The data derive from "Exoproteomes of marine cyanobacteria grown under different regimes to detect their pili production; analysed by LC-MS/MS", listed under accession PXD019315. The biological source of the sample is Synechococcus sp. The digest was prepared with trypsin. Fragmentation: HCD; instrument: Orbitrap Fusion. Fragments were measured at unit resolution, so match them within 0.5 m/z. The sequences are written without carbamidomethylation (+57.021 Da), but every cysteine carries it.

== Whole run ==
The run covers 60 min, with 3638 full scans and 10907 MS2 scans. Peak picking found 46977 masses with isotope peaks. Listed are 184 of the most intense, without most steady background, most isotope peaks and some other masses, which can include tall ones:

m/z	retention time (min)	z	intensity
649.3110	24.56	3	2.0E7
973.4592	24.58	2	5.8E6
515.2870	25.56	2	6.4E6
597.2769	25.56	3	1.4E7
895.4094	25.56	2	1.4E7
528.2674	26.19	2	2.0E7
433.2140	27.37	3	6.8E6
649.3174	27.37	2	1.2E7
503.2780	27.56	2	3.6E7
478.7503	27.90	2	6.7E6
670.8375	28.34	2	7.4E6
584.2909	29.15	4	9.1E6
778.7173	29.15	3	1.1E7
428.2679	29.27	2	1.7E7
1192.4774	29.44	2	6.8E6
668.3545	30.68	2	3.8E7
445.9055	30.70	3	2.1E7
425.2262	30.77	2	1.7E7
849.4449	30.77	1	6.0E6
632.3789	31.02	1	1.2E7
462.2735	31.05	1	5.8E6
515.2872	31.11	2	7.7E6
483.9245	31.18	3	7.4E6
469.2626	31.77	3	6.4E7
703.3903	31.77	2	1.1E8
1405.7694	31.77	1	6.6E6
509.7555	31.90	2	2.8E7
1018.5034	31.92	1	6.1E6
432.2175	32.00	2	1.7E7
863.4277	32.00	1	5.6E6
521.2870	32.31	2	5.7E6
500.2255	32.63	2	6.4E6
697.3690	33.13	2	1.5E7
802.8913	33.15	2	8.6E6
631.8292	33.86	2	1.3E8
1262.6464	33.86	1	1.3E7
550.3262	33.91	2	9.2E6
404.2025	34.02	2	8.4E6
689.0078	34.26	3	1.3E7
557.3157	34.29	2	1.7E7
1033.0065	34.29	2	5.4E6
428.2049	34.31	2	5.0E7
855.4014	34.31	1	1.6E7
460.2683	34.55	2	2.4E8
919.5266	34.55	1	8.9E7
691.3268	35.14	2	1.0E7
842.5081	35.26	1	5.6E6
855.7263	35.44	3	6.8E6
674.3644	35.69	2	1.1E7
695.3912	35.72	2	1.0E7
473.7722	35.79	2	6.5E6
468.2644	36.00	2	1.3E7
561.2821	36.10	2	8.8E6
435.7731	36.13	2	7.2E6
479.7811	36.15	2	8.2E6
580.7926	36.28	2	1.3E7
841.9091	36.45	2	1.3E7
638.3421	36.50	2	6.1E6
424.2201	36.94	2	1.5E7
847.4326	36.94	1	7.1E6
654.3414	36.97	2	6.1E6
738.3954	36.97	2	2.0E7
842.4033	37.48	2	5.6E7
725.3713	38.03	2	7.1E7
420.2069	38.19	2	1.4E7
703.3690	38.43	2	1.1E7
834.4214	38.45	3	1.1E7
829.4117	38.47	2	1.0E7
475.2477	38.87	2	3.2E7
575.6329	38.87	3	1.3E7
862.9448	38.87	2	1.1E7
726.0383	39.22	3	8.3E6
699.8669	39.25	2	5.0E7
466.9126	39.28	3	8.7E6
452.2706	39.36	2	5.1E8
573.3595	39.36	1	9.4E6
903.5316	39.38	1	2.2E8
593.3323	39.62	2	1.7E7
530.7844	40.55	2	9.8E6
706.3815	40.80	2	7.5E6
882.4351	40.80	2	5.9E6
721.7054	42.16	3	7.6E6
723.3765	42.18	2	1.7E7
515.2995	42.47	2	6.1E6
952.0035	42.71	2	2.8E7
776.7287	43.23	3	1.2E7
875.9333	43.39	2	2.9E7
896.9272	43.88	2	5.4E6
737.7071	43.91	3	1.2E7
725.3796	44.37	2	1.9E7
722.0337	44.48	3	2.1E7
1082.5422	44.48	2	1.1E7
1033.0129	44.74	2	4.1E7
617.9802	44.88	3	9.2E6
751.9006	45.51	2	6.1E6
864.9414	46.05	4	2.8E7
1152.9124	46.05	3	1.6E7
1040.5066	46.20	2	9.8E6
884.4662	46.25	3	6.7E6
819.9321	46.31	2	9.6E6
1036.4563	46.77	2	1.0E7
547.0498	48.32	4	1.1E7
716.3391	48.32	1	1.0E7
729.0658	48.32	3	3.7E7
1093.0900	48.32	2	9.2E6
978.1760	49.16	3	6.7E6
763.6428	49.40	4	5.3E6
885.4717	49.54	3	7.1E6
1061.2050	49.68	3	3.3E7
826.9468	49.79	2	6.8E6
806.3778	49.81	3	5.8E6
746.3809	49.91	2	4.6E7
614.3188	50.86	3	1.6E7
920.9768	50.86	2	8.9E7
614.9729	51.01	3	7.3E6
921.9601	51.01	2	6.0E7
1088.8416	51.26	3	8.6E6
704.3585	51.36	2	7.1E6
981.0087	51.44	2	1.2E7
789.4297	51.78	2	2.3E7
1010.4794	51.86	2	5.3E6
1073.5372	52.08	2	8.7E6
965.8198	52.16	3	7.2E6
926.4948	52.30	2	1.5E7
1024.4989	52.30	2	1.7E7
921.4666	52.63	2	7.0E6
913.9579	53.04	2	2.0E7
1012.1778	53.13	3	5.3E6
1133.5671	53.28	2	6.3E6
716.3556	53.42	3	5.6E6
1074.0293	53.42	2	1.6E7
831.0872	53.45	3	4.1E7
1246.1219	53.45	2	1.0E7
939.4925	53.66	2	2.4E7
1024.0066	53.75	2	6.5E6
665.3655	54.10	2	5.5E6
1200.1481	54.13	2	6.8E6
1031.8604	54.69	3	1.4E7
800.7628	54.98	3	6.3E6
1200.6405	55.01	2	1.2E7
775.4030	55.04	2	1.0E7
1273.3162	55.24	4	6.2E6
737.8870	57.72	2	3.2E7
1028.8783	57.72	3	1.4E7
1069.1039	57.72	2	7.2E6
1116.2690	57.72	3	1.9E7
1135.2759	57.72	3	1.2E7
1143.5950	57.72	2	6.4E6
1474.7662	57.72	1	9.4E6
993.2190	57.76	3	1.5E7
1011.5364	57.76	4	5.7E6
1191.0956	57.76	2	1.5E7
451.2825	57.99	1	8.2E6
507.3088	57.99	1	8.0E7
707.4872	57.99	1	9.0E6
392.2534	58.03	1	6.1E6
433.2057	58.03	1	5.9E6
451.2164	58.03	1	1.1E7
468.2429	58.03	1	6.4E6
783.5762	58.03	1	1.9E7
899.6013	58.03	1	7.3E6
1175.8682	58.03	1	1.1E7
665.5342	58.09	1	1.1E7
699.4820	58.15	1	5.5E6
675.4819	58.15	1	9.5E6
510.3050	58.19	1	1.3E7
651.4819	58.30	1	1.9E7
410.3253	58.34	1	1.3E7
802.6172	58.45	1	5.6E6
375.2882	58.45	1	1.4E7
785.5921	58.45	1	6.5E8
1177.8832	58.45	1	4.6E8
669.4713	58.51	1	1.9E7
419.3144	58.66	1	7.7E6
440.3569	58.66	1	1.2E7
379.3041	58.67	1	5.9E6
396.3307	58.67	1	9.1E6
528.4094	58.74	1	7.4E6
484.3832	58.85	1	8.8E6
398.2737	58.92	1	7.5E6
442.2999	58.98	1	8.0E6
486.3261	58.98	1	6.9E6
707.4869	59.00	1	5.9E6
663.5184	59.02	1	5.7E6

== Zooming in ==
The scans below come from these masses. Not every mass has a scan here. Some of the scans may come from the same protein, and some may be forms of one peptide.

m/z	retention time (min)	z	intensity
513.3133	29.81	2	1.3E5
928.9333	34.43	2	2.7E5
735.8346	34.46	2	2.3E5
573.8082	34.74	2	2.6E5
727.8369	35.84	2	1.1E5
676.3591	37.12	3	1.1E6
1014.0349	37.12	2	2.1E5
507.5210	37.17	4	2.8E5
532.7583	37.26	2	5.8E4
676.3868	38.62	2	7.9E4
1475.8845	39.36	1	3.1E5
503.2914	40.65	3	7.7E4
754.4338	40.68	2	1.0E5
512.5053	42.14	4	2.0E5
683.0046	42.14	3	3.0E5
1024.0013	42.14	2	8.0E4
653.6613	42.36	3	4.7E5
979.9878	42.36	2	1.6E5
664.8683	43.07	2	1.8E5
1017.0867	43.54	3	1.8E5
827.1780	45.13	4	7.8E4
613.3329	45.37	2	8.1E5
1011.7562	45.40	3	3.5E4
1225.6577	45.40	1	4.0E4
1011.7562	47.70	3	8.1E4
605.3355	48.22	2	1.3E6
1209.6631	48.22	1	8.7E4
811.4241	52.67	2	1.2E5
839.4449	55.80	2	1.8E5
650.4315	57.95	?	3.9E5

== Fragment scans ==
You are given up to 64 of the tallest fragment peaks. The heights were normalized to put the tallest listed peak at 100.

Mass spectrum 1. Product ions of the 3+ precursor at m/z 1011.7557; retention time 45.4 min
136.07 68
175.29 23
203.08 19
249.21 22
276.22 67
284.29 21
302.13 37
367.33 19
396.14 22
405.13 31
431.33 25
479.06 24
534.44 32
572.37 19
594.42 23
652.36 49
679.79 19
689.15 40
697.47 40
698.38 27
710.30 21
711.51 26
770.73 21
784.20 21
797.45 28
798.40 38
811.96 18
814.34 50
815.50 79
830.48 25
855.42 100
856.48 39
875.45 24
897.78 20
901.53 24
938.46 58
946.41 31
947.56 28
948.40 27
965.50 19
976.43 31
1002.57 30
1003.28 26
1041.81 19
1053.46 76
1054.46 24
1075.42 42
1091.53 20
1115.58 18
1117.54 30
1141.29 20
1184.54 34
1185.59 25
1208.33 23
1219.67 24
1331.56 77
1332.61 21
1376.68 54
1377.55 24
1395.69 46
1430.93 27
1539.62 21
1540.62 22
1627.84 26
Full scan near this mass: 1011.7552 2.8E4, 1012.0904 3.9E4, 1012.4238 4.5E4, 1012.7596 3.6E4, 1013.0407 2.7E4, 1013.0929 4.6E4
Call: ATLQHTYMEGEDYVFMDM[Oxidation]GTYEETR (very likely, 95%)
Assignments: 136.07 (imm(Y)), 175.29 (y1), 276.22 (y2), 396.14 (b4-H2O), 405.13 (y3), 534.44 (y4), 652.36 (b6), 679.79 (b12-H2O++), 689.15 (b12++), 697.47 (y5), 770.73 (b13++), 797.45 (b7-H2O), 798.40 (y6), 815.50 (b7), 855.42 (y7), 856.48 (y7 isotope), 946.41 (b8), 1002.57 (y8), 1075.42 (b9), 1115.58 (b10-NH3), 1117.54 (y9), 1376.68 (b12), 1377.55 (b12 isotope), 1395.69 (y11), 1539.62 (b13), 1540.62 (b13 isotope)

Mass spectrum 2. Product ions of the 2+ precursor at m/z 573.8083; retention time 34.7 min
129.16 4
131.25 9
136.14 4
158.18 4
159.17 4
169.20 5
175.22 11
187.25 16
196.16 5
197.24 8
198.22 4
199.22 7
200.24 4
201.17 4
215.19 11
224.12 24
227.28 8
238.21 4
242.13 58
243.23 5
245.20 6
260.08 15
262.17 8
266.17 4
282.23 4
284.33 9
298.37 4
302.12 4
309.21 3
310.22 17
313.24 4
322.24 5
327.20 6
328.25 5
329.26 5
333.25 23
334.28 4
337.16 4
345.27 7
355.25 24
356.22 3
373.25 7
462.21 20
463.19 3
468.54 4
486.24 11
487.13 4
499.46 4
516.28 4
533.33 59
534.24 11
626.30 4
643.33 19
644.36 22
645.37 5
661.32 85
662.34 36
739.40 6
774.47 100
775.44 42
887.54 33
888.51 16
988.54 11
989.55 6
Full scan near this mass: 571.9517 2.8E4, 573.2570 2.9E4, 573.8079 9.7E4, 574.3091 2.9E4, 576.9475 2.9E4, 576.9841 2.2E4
Call: ASTLLQAEASR (near certain, 99%)
Assignments: 131.25 (a2), 158.18 (y1-NH3), 159.17 (b2), 175.22 (y1), 242.13 (b3-H2O), 245.20 (y2-NH3), 260.08 (b3), 262.17 (y2), 333.25 (y3), 345.27 (a4), 355.25 (b4-H2O), 373.25 (b4), 462.21 (y4), 463.19 (y4 isotope), 486.24 (b5), 487.13 (b5 isotope), 516.28 (y5-NH3), 533.33 (y5), 534.24 (y5 isotope), 643.33 (y6-H2O), 644.36 (y6-NH3), 645.37 (y6-NH3 isotope), 661.32 (y6), 662.34 (y6 isotope), 774.47 (y7), 775.44 (y7 isotope), 887.54 (y8), 888.51 (y8 isotope), 988.54 (y9), 989.55 (y9 isotope)

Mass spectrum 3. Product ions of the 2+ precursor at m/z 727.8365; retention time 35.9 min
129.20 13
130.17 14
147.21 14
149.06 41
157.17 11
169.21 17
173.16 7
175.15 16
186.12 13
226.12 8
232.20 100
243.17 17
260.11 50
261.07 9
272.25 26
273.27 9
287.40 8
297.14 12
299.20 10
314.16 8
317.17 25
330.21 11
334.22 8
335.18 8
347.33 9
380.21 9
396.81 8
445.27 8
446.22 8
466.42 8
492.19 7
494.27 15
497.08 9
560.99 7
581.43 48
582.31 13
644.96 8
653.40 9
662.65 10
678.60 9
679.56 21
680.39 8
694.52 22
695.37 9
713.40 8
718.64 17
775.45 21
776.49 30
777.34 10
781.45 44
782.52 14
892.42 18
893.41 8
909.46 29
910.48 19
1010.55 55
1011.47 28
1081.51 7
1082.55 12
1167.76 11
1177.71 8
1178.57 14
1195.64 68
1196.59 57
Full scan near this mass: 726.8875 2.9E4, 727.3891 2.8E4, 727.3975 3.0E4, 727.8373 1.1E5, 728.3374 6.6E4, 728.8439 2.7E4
Call: MQGQTQSISFDGR (near certain, 99%)
Assignments: 157.17 (y1-H2O), 175.15 (y1), 232.20 (y2 or a2), 243.17 (b2-NH3), 260.11 (b2), 299.20 (b3-H2O), 317.17 (b3), 330.21 (y3-NH3), 347.33 (y3), 445.27 (b4), 494.27 (y4), 560.99 (y10-H2O++), 581.43 (y5), 582.31 (y5 isotope), 662.65 (y12++), 694.52 (y6), 695.37 (y6 isotope), 781.45 (y7), 782.52 (y7 isotope), 909.46 (y8), 910.48 (y8 isotope), 1010.55 (y9), 1011.47 (y9 isotope), 1178.57 (y11-NH3), 1195.64 (y11), 1196.59 (y11 isotope)

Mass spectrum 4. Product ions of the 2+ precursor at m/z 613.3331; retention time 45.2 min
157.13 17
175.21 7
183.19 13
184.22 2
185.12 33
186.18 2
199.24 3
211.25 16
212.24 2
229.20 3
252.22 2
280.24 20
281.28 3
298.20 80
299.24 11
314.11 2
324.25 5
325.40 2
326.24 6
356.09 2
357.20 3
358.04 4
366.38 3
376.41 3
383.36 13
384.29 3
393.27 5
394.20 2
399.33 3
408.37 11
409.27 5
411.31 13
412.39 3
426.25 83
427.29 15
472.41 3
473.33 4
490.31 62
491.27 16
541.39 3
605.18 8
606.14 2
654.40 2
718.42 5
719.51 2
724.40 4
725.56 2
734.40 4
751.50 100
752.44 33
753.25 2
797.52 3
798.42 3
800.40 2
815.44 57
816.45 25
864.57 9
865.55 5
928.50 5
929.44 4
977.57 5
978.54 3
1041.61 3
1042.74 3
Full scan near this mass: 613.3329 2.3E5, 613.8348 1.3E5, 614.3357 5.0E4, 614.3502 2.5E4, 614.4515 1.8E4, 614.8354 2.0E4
Call: SPLLPLDPAM[Oxidation]R (near certain, 99%)
Assignments: 157.13 (a2 or y1-H2O), 175.21 (y1), 185.12 (b2), 280.24 (b3-H2O), 298.20 (b3), 383.36 (a4), 408.37 (y7++), 411.31 (b4), 412.39 (b4 isotope), 473.33 (y4-NH3), 490.31 (y4), 491.27 (y4 isotope), 797.52 (y7-H2O), 815.44 (y7), 816.45 (y7 isotope), 928.50 (y8), 929.44 (y8 isotope), 1041.61 (y9), 1042.74 (y9 isotope)

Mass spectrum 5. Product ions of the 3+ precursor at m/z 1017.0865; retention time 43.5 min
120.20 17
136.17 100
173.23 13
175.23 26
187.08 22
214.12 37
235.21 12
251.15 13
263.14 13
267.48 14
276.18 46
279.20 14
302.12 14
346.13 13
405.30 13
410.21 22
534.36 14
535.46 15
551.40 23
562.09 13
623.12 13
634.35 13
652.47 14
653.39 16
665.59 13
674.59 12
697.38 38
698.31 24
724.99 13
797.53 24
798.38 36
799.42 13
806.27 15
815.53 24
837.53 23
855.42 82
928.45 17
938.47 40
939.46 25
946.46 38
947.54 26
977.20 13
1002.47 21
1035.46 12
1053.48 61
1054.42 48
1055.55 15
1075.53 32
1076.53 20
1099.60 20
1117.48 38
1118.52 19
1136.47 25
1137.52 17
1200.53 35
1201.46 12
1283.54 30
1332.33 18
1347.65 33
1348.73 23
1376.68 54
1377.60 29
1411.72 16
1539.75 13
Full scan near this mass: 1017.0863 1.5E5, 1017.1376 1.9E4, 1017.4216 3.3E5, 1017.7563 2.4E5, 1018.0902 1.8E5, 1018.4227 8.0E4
Relative to scan 1, the neutral mass is about 15.99 Da heavier. The peaks in common include scan 1's y2, y3, y4, y5, y6, y7, y8 and y9. Moved by the same mass: that scan's y11 to 1411.72.
Call: ATLQHTYMEGEDYVFM[Oxidation]DM[Oxidation]GTYEETR (near certain, 99%)
Assignments: 120.20 (imm(F)), 136.17 (imm(Y)), 173.23 (b2), 175.23 (y1), 276.18 (y2), 405.30 (y3), 534.36 (y4), 551.40 (b5), 634.35 (b6-H2O), 652.47 (b6), 697.38 (y5), 797.53 (b7-H2O), 798.38 (y6), 799.42 (y6 isotope), 815.53 (b7), 837.53 (y13++), 855.42 (y7), 928.45 (b8-H2O), 946.46 (b8), 947.54 (b8 isotope), 1002.47 (y8), 1075.53 (b9), 1076.53 (b9 isotope), 1117.48 (y9), 1118.52 (y9 isotope), 1376.68 (b12), 1377.60 (b12 isotope), 1411.72 (y11), 1539.75 (b13)

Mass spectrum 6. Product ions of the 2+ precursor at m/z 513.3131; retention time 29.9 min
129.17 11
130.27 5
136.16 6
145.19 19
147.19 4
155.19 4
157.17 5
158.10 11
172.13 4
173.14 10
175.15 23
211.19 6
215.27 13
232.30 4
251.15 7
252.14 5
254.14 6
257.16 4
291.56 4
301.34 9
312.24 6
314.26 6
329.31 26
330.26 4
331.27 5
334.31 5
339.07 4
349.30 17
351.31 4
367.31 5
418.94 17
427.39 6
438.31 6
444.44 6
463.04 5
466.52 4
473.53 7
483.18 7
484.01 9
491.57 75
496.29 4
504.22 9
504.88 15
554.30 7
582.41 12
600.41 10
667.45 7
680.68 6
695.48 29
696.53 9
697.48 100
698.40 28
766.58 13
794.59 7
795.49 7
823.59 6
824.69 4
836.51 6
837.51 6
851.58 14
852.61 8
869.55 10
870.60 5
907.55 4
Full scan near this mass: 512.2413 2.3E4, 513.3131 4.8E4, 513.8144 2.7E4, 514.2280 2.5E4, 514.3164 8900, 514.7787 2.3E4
Call: TARPGVLVGR (near certain, 99%)
Assignments: 145.19 (a2), 155.19 (b2-H2O), 157.17 (y1-H2O), 158.10 (y1-NH3), 173.14 (b2), 175.15 (y1), 232.30 (y2), 301.34 (a3), 312.24 (b3-NH3), 314.26 (y3-NH3), 329.31 (b3), 331.27 (y3), 349.30 (y7++), 444.44 (y4), 504.22 (p-H2O++), 582.41 (b6), 600.41 (y6), 667.45 (a7), 695.48 (b7), 696.53 (b7 isotope), 697.48 (y7), 698.40 (y7 isotope), 766.58 (a8), 794.59 (b8), 823.59 (a9), 836.51 (y8-NH3), 851.58 (b9), 852.61 (b9 isotope), 907.55 (y9-NH3)

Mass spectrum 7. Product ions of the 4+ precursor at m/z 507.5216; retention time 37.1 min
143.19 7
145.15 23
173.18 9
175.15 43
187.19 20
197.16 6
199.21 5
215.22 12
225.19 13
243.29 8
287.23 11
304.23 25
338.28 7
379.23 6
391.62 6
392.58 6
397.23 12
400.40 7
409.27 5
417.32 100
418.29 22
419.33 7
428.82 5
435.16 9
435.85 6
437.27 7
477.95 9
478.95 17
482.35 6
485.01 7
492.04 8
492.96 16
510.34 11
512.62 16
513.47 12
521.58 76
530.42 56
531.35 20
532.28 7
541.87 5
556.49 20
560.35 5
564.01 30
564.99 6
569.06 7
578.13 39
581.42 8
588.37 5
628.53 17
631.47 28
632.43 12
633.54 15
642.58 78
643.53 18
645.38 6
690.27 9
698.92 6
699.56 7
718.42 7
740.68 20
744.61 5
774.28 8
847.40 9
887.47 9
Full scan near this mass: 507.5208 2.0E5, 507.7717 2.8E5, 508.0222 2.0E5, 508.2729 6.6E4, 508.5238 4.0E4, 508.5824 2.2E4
Call: TASHLAHEHGLELTILER (near certain, 99%)
Assignments: 145.15 (a2), 173.18 (b2), 175.15 (y1), 199.21 (b4++), 287.23 (y2-NH3), 304.23 (y2), 379.23 (b4-H2O), 397.23 (b4), 417.32 (y3), 418.29 (y3 isotope), 482.35 (a5), 492.96 (b9++), 510.34 (b5), 521.58 (b10++), 530.42 (y4), 531.35 (y4 isotope), 578.13 (b11++), 581.42 (b6), 631.47 (y5), 632.43 (y5 isotope), 633.54 (b12-H2O++), 642.58 (b12++), 698.92 (b13++), 718.42 (b7), 744.61 (y6), 847.40 (b8)

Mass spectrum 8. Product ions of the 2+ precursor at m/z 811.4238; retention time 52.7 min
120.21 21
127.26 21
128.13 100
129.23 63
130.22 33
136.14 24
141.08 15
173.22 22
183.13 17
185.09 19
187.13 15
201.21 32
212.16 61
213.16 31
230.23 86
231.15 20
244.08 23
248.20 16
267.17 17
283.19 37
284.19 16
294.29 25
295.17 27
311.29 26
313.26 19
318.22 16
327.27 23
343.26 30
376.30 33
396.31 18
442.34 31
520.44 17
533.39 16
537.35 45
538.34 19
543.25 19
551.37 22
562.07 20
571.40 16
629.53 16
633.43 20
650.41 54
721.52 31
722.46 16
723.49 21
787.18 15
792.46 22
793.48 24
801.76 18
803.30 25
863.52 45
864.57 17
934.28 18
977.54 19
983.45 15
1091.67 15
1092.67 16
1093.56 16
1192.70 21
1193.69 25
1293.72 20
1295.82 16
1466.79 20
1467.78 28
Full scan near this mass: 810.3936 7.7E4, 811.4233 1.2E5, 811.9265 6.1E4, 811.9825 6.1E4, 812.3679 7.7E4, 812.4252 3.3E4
Call: AGTVTTDLAAAINEFK (near certain, 99%)
Assignments: 120.21 (imm(F)), 212.16 (b3-H2O), 230.23 (b3), 294.29 (y2), 311.29 (b4-H2O), 537.35 (y4), 538.34 (y4 isotope), 633.43 (y5-NH3), 650.41 (y5), 721.52 (y6), 722.46 (y6 isotope), 792.46 (y7), 863.52 (y8), 864.57 (y8 isotope), 1091.67 (y10), 1192.70 (y11), 1293.72 (y12)

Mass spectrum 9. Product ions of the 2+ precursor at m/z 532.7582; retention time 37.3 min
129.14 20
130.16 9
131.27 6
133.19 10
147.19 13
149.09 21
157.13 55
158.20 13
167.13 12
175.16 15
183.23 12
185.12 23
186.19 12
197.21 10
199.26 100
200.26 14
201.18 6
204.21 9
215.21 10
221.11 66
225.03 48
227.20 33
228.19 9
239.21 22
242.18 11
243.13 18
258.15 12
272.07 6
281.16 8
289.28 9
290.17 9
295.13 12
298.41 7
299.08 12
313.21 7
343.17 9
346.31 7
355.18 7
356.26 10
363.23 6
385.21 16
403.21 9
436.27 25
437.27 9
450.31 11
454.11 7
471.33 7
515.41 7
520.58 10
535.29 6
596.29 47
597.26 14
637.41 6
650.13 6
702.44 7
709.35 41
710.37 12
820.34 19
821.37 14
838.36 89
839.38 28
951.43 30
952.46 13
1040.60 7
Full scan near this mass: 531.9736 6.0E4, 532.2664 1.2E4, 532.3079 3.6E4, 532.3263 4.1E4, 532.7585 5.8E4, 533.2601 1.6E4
Call: LLELCCEK (very likely, 95%)
Assignments: 129.14 (y1-H2O), 147.19 (y1), 199.26 (a2), 227.20 (b2), 258.15 (y2-H2O), 346.31 (y5-H2O++), 355.18 (y5++), 356.26 (b3), 436.27 (y3), 437.27 (y3 isotope), 596.29 (y4), 597.26 (y4 isotope), 709.35 (y5), 710.37 (y5 isotope), 820.34 (y6-H2O), 838.36 (y6), 839.38 (y6 isotope), 951.43 (y7), 952.46 (y7 isotope)

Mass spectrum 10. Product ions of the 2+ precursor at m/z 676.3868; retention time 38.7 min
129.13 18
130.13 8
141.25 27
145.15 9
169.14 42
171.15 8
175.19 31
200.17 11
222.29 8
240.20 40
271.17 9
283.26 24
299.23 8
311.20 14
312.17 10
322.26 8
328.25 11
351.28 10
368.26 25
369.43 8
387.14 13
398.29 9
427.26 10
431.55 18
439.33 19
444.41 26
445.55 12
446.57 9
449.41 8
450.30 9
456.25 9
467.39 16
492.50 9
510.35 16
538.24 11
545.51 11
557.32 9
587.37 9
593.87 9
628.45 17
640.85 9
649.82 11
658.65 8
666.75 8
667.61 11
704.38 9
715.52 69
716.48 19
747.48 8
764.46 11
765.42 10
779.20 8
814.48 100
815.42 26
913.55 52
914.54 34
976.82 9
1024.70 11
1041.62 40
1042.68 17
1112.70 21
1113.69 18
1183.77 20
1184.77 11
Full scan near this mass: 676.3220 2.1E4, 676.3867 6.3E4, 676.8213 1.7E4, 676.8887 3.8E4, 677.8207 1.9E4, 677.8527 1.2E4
Call: APAAQVVSALPATR (near certain, 99%)
Assignments: 141.25 (a2), 169.14 (b2), 175.19 (y1), 222.29 (b3-H2O), 240.20 (b3), 283.26 (a4), 311.20 (b4), 427.26 (y4-NH3), 439.33 (b5), 444.41 (y4), 510.35 (a6), 538.24 (b6), 557.32 (y5), 628.45 (y6), 667.61 (p-H2O++), 715.52 (y7), 716.48 (y7 isotope), 814.48 (y8), 815.42 (y8 isotope), 913.55 (y9), 914.54 (y9 isotope), 1041.62 (y10), 1042.68 (y10 isotope), 1112.70 (y11), 1113.69 (y11 isotope), 1183.77 (y12), 1184.77 (y12 isotope)

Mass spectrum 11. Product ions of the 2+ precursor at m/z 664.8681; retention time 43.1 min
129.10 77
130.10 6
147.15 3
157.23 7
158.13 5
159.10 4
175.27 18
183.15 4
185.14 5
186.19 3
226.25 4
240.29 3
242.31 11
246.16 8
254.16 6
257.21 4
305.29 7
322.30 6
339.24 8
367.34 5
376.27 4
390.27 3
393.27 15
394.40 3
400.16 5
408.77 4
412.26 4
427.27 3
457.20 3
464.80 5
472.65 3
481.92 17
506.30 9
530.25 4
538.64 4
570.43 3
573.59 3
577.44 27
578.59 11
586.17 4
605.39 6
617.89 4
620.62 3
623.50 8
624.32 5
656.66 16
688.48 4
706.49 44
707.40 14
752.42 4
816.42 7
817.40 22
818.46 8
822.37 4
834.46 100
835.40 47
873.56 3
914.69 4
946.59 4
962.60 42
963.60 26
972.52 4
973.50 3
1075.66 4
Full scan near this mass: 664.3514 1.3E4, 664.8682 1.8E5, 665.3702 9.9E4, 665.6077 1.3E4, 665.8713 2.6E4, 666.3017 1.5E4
Call: [Gln->pyro-Glu]-QAALKQEALAFR (near certain, 99%)
Assignments: 157.23 (y1-H2O), 175.27 (y1), 183.15 (b2), 226.25 (a3), 254.16 (b3), 305.29 (y2-NH3), 322.30 (y2), 339.24 (a4), 367.34 (b4), 376.27 (y3-NH3), 393.27 (y3), 394.40 (y3 isotope), 481.92 (y8++), 506.30 (y4), 577.44 (y5), 578.59 (y5 isotope), 605.39 (b6-H2O), 623.50 (b6), 688.48 (y6-H2O), 706.49 (y6), 707.40 (y6 isotope), 752.42 (b7), 816.42 (y7-H2O), 817.40 (y7-NH3), 818.46 (y7-NH3 isotope), 834.46 (y7), 835.40 (y7 isotope), 962.60 (y8), 963.60 (y8 isotope), 1075.66 (y9)

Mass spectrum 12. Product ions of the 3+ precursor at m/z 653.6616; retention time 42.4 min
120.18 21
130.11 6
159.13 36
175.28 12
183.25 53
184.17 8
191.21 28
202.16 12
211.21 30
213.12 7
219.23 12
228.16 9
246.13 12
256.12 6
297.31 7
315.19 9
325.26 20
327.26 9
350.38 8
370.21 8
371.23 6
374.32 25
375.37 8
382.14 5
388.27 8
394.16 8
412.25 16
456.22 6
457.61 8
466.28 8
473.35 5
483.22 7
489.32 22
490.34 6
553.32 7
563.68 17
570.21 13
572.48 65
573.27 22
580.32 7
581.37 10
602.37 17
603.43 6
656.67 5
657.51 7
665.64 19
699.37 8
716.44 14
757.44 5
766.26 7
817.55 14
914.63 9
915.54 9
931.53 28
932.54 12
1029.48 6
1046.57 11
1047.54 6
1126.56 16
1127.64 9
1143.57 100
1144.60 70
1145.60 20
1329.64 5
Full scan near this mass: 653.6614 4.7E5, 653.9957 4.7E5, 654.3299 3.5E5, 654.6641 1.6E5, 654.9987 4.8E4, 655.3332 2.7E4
Call: FAPLNSWPDNTNLDKAR (near certain, 99%)
Assignments: 120.18 (imm(F)), 159.13 (imm(W)), 175.28 (y1), 191.21 (a2), 219.23 (b2), 228.16 (y2-H2O), 246.13 (y2), 374.32 (y3), 375.37 (y3 isotope), 382.14 (y10+++), 466.28 (y8++), 489.32 (y4), 490.34 (y4 isotope), 572.48 (y10++), 581.37 (y15+++), 602.37 (y5), 603.43 (y5 isotope), 665.64 (y11++), 699.37 (y6-NH3), 716.44 (y6), 817.55 (y7), 931.53 (y8), 932.54 (y8 isotope), 1029.48 (y9-NH3), 1046.57 (y9), 1047.54 (y9 isotope), 1126.56 (y10-NH3), 1127.64 (y10-NH3 isotope), 1143.57 (y10), 1144.60 (y10 isotope), 1329.64 (y11)

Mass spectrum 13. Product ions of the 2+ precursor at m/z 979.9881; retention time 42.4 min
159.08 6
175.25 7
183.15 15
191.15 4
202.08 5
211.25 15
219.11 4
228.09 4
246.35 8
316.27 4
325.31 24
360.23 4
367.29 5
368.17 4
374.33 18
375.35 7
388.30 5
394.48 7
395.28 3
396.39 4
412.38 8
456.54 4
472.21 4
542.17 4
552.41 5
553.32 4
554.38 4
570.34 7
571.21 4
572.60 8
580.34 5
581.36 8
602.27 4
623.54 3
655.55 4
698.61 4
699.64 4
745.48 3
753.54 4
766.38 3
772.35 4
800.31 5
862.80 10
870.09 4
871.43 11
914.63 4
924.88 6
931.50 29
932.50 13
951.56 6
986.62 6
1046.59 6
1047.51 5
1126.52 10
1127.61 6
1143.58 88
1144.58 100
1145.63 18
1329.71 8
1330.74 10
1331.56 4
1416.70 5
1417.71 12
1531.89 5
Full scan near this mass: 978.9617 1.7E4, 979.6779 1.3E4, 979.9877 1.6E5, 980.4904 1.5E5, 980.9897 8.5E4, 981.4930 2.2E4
Same neutral mass as scan 12, in a different charge state and at about the same time. The peaks in common include scan 12's b2, y1, y2, y3, y8, y9, y10 and y10++.
Call: FAPLNSWPDNTNLDKAR (near certain, 99%)
Assignments: 159.08 (imm(W)), 175.25 (y1), 191.15 (a2), 219.11 (b2), 246.35 (y2), 316.27 (b3), 374.33 (y3), 412.38 (b4-NH3), 472.21 (y4-NH3), 572.60 (y10++), 871.43 (y15++), 914.63 (y8-NH3), 931.50 (y8), 932.50 (y8 isotope), 1046.59 (y9), 1126.52 (y10-NH3), 1127.61 (y10-NH3 isotope), 1143.58 (y10), 1416.70 (y12)

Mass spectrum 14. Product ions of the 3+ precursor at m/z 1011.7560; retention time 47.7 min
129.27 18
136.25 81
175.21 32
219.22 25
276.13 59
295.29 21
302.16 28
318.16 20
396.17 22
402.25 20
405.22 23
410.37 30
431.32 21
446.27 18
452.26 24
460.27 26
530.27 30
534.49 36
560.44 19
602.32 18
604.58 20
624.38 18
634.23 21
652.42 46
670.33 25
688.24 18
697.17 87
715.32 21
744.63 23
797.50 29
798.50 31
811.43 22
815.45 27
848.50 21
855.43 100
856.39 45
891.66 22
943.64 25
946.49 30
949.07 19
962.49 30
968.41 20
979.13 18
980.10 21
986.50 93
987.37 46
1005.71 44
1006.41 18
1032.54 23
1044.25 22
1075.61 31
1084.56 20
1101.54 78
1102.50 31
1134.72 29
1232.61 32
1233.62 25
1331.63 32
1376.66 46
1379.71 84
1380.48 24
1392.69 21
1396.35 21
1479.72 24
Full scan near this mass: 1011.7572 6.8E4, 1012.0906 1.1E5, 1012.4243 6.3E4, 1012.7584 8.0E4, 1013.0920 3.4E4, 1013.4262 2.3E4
Same precursor as scan 1, but 2 min later. A modification may sit on another residue here, which would move the fragments between the two sites. Recurring here: scan 1's b6, b7, y1, y3, y4, y6 and y7.
Call: ATLQHTYM[Oxidation]EGEDYVFMDMGTYEETR (likely, 70%); ATLQHTYMEGEDYVFM[Oxidation]DMGTYEETR (long shot, 25%)
Assignments, assuming the first: 136.25 (imm(Y)), 175.21 (y1), 276.13 (y2 or b5++), 405.22 (y3), 534.49 (y4), 624.38 (a6), 652.42 (b6), 697.17 (b12++), 797.50 (b7-H2O), 798.50 (y6), 815.45 (b7), 855.43 (y7), 856.39 (y7 isotope), 943.64 (y15++), 962.49 (b8), 968.41 (y8-H2O), 986.50 (y8), 987.37 (y8 isotope), 1084.56 (y9-NH3), 1101.54 (y9), 1102.50 (y9 isotope), 1232.61 (y10), 1233.62 (y10 isotope), 1379.71 (y11 or b23++), 1392.69 (b12)

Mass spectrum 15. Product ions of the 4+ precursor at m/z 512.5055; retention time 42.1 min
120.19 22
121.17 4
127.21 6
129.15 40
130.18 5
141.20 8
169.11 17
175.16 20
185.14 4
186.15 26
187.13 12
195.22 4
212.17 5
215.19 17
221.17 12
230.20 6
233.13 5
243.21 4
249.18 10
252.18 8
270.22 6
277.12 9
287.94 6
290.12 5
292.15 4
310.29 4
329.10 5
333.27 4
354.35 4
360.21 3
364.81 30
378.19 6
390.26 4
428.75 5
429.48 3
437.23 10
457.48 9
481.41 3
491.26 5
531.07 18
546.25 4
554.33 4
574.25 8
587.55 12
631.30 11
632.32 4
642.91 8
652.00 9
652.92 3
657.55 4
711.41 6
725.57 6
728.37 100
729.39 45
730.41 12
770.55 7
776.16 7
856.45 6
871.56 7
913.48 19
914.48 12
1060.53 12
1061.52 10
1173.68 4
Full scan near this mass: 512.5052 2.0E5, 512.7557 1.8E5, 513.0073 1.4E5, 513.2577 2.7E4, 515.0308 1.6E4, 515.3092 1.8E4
Call: VDNPATFELFGKPGHFDR (near certain, 99%)
Assignments: 120.19 (imm(F)), 175.16 (y1), 215.19 (b2), 249.18 (b5++), 290.12 (y2), 329.10 (b3), 364.81 (y6++), 437.23 (y3), 457.48 (y8++), 531.07 (y9++), 574.25 (y4), 587.55 (y10++ or b11-H2O++), 631.30 (y5), 632.32 (y5 isotope), 652.00 (y11++), 711.41 (y6-NH3), 725.57 (y12++), 728.37 (y6), 729.39 (y6 isotope), 856.45 (y7), 913.48 (y8), 914.48 (y8 isotope), 1060.53 (y9), 1061.52 (y9 isotope), 1173.68 (y10)

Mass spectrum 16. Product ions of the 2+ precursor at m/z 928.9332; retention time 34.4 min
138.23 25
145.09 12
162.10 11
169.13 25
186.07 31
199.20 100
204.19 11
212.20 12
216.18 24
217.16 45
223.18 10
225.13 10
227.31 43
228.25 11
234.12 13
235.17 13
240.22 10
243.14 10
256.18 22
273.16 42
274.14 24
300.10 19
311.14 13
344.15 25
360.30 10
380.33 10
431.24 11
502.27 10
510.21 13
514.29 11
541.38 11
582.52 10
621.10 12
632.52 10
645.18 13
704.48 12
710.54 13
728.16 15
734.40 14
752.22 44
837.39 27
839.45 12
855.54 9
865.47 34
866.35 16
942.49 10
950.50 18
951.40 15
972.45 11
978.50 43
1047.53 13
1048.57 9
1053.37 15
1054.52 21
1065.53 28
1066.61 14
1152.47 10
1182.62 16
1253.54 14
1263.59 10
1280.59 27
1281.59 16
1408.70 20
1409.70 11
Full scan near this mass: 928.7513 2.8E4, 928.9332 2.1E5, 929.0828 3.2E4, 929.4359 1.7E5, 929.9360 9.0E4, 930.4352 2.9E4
Call: no reliable match

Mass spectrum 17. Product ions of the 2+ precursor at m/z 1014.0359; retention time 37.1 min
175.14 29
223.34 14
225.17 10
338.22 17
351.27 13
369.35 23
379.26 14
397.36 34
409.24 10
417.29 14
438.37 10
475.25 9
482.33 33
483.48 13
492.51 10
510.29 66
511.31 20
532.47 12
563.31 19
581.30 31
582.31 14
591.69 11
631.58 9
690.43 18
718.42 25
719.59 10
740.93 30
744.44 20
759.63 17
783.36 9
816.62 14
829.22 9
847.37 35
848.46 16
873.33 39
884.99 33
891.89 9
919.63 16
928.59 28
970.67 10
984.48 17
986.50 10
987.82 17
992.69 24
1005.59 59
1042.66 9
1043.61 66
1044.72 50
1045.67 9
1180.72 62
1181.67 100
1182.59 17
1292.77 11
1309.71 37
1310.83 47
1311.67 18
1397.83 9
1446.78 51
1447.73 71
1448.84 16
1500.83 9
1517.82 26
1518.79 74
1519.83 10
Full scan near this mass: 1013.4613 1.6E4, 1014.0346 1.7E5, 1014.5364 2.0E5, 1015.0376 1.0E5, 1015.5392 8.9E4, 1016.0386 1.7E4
Same neutral mass as scan 7, in a different charge state and at about the same time. Shared peaks include that scan's b4, b5, b6, b7, b8, y1, y3 and y6.
Call: TASHLAHEHGLELTILER (near certain, 99%)
Assignments: 175.14 (y1), 379.26 (b4-H2O), 397.36 (b4), 417.29 (y3), 510.29 (b5), 511.31 (b5 isotope), 563.31 (b6-H2O), 581.30 (b6), 582.31 (b6 isotope), 690.43 (a7), 718.42 (b7), 719.59 (b7 isotope), 744.44 (y6), 759.63 (y13++), 847.37 (b8), 848.46 (b8 isotope), 873.33 (y7), 984.48 (b9), 986.50 (y8), 1043.61 (y9), 1044.72 (y9 isotope), 1180.72 (y10), 1292.77 (y11-NH3), 1309.71 (y11), 1446.78 (y12), 1500.83 (y13-NH3), 1517.82 (y13)

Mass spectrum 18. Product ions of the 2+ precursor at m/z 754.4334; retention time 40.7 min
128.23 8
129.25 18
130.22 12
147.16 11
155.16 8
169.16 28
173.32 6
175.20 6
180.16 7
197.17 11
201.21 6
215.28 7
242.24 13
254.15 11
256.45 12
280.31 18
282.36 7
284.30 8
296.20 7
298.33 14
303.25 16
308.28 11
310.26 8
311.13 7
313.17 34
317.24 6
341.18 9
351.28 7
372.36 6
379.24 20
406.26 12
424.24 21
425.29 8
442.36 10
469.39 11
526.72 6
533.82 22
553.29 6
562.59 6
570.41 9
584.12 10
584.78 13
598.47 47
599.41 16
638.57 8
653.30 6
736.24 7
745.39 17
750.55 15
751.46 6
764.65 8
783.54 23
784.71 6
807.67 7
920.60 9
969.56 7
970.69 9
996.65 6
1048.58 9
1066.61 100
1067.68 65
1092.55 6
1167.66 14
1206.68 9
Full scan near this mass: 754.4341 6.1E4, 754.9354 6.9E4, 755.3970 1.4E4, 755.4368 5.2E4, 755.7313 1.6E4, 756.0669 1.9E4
Call: SGPVTPWGKPALGLK (near certain, 99%)
Assignments: 129.25 (y1-H2O), 147.16 (y1), 242.24 (b3 or y2-H2O), 313.17 (a4), 317.24 (y3), 341.18 (b4), 424.24 (b5-H2O), 425.29 (b5-H2O isotope), 442.36 (b5), 533.82 (y10++), 598.47 (y6), 599.41 (y6 isotope), 745.39 (p-H2O++), 783.54 (y8), 784.71 (y8 isotope), 969.56 (y9), 1066.61 (y10), 1067.68 (y10 isotope), 1167.66 (y11)

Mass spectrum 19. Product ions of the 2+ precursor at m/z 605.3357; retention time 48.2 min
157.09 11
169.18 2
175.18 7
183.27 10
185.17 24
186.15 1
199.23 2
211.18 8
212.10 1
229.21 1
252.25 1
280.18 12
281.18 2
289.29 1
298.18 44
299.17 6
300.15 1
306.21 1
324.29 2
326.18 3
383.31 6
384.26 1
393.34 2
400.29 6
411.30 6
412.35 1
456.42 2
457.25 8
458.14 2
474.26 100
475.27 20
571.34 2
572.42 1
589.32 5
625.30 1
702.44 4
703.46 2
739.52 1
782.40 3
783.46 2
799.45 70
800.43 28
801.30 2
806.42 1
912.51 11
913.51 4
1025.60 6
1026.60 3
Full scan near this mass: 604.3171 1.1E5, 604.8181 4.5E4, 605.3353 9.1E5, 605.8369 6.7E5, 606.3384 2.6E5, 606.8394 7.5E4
Against scan 4, the neutral mass is about 15.99 Da lighter. Shared peaks include that scan's b2, b3, b4 and y1. Moved by the same mass, divided by the ion's charge: scan 4's y4 to 474.26, y7 to 799.45, y7++ to 400.29, y8 to 912.51, y9 to 1025.60.
Call: SPLLPLDPAMR (near certain, 99%)
Assignments: 157.09 (a2), 175.18 (y1), 185.17 (b2), 280.18 (b3-H2O), 298.18 (b3), 306.21 (y2), 383.31 (a4), 393.34 (b4-H2O), 400.29 (y7++), 411.30 (b4), 412.35 (b4 isotope), 457.25 (y4-NH3), 458.14 (y4-NH3 isotope), 474.26 (y4), 475.27 (y4 isotope), 589.32 (y5), 702.44 (y6), 703.46 (y6 isotope), 782.40 (y7-NH3), 783.46 (y7-NH3 isotope), 799.45 (y7), 800.43 (y7 isotope), 912.51 (y8), 913.51 (y8 isotope), 1025.60 (y9), 1026.60 (y9 isotope)

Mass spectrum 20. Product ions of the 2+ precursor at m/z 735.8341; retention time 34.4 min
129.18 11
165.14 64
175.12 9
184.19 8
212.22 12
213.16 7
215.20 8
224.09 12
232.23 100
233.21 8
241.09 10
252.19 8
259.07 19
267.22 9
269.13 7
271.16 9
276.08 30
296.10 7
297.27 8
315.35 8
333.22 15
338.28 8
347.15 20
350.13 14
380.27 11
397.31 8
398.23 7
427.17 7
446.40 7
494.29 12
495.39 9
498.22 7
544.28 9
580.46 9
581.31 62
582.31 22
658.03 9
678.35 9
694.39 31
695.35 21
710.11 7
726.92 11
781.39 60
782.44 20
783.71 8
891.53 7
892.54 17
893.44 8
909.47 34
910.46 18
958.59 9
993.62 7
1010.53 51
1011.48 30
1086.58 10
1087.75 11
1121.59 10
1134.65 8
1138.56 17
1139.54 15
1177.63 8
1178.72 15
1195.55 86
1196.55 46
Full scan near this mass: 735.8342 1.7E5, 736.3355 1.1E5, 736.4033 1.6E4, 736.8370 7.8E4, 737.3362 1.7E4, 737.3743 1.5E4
Compared with scan 3, this peptide measures about 16.00 Da heavier. Shared peaks include that scan's y3, y4, y5, y6, y7, y8, y9 and y11. Shifted by that mass: scan 3's b2 to 276.08, b3 to 333.22.
Call: M[Oxidation]QGQTQSISFDGR (near certain, 99%)
Assignments: 175.12 (y1), 215.20 (y2-NH3), 232.23 (y2), 259.07 (b2-NH3), 276.08 (b2), 333.22 (b3), 347.15 (y3), 446.40 (y8-H2O++), 494.29 (y4), 544.28 (b5-H2O), 581.31 (y5), 582.31 (y5 isotope), 694.39 (y6), 726.92 (p-H2O++), 781.39 (y7), 782.44 (y7 isotope), 891.53 (y8-H2O), 909.47 (y8), 910.46 (y8 isotope), 993.62 (y9-NH3), 1010.53 (y9), 1011.48 (y9 isotope), 1121.59 (y10-NH3), 1138.56 (y10), 1139.54 (y10 isotope), 1177.63 (y11-H2O), 1195.55 (y11), 1196.55 (y11 isotope)

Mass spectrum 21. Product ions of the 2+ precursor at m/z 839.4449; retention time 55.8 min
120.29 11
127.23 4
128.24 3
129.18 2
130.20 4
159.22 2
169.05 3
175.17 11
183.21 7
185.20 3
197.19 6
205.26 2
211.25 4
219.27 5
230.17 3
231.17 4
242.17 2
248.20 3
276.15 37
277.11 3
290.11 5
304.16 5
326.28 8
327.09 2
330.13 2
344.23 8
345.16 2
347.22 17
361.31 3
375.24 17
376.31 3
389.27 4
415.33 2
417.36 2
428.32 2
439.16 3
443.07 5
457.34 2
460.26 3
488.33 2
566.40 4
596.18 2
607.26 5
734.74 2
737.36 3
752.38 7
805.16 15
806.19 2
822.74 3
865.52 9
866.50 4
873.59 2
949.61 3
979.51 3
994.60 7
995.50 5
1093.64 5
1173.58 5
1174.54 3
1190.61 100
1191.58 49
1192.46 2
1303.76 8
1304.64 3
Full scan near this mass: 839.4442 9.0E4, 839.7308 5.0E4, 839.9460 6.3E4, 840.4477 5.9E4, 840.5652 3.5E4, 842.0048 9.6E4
Call: AGFVIPVEISVFEDR (near certain, 99%)
Assignments: 120.29 (imm(F)), 175.17 (y1), 248.20 (a3), 276.15 (b3), 290.11 (y2), 347.22 (a4), 375.24 (b4), 376.31 (b4 isotope), 460.26 (a5), 488.33 (b5), 566.40 (y4), 752.38 (y6), 865.52 (y7), 866.50 (y7 isotope), 994.60 (y8), 1093.64 (y9), 1173.58 (y10-NH3), 1174.54 (y10-NH3 isotope), 1190.61 (y10), 1191.58 (y10 isotope), 1303.76 (y11), 1304.64 (y11 isotope)

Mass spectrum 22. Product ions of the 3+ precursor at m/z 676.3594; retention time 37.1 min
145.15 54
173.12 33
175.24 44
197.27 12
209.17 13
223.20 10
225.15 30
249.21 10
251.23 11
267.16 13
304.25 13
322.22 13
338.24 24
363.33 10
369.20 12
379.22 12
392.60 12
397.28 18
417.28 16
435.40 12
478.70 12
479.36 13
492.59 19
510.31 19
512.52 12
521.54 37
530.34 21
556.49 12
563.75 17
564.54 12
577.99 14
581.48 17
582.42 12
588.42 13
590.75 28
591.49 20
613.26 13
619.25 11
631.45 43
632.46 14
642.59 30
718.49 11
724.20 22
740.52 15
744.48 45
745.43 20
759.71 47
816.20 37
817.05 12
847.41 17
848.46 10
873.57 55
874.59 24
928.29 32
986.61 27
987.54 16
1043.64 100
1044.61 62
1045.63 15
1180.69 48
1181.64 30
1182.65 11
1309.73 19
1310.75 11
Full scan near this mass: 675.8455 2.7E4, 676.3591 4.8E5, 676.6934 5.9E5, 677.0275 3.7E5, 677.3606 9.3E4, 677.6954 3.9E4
The same neutral mass as scan 17, in a different charge state and at about the same time. Recurring here: that scan's y3, y6, y7, y8, y9, y10, y11 and y13++.
Call: TASHLAHEHGLELTILER (near certain, 99%)
Assignments: 145.15 (a2), 173.12 (b2), 175.24 (y1), 209.17 (y3++), 304.25 (y2), 369.20 (a4), 379.22 (b4-H2O), 397.28 (b4), 417.28 (y3), 510.31 (b5), 521.54 (b10++), 530.34 (y4), 577.99 (b11++), 581.48 (b6), 619.25 (y16+++), 631.45 (y5), 632.46 (y5 isotope), 642.59 (b12++), 718.49 (b7), 724.20 (y12++), 740.52 (b14-H2O++), 744.48 (y6), 745.43 (y6 isotope), 759.71 (y13++), 816.20 (y14++), 847.41 (b8), 848.46 (b8 isotope), 873.57 (y7), 874.59 (y7 isotope), 928.29 (y16++), 986.61 (y8), 987.54 (y8 isotope), 1043.64 (y9), 1044.61 (y9 isotope), 1180.69 (y10), 1181.64 (y10 isotope), 1309.73 (y11), 1310.75 (y11 isotope)

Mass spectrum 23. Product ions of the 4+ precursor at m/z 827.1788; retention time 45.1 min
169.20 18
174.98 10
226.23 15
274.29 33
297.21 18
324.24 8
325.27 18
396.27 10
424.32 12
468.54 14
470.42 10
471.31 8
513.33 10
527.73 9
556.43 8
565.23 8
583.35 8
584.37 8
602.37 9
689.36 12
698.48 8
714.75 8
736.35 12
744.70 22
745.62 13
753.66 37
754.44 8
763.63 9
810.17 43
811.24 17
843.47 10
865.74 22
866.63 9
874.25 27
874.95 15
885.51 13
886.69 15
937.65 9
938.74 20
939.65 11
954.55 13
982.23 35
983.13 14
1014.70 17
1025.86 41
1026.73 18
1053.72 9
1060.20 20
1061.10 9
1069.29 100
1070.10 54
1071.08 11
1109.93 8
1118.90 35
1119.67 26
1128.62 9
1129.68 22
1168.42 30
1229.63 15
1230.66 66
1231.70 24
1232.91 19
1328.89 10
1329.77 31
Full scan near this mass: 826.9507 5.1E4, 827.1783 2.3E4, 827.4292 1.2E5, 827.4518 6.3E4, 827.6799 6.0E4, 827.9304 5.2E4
Call: QTEELNQQVVSSSEQLQSYQAEIIELRR (very likely, 90%)
Assignments: 174.98 (y1), 583.35 (b5-H2O or y14+++), 689.36 (y11++), 698.48 (b6-NH3), 753.66 (y12++), 810.17 (y13++), 843.47 (b7), 874.25 (y14++), 938.74 (y15++), 982.23 (y16++), 1025.86 (y17++), 1060.20 (y27+++ or y18-H2O++), 1069.29 (y18++), 1118.90 (y19++), 1168.42 (y20++)

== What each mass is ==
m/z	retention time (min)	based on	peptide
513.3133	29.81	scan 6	TARPGVLVGR
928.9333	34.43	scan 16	not assigned
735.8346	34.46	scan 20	M[Oxidation]QGQTQSISFDGR
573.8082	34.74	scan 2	ASTLLQAEASR
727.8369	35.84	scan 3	MQGQTQSISFDGR
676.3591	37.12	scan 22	TASHLAHEHGLELTILER
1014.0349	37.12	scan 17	TASHLAHEHGLELTILER
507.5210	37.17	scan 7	TASHLAHEHGLELTILER
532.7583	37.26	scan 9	LLELCCEK
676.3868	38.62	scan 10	APAAQVVSALPATR
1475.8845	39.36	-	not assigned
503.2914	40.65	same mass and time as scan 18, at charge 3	SGPVTPWGKPALGLK
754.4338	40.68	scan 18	SGPVTPWGKPALGLK
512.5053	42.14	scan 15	VDNPATFELFGKPGHFDR
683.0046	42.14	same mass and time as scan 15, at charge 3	VDNPATFELFGKPGHFDR
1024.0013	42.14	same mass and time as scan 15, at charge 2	VDNPATFELFGKPGHFDR
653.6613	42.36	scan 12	FAPLNSWPDNTNLDKAR
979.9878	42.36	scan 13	FAPLNSWPDNTNLDKAR
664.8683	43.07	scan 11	[Gln->pyro-Glu]-QAALKQEALAFR
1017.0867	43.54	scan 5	ATLQHTYMEGEDYVFM[Oxidation]DM[Oxidation]GTYEETR
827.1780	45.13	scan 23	QTEELNQQVVSSSEQLQSYQAEIIELRR
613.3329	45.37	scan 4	SPLLPLDPAM[Oxidation]R
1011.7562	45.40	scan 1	ATLQHTYMEGEDYVFMDM[Oxidation]GTYEETR
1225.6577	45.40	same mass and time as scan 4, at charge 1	SPLLPLDPAM[Oxidation]R
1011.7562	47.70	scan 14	ATLQHTYM[Oxidation]EGEDYVFMDMGTYEETR (site uncertain)
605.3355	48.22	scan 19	SPLLPLDPAMR
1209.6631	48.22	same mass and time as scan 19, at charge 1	SPLLPLDPAMR
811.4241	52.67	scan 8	AGTVTTDLAAAINEFK
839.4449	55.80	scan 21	AGFVIPVEISVFEDR
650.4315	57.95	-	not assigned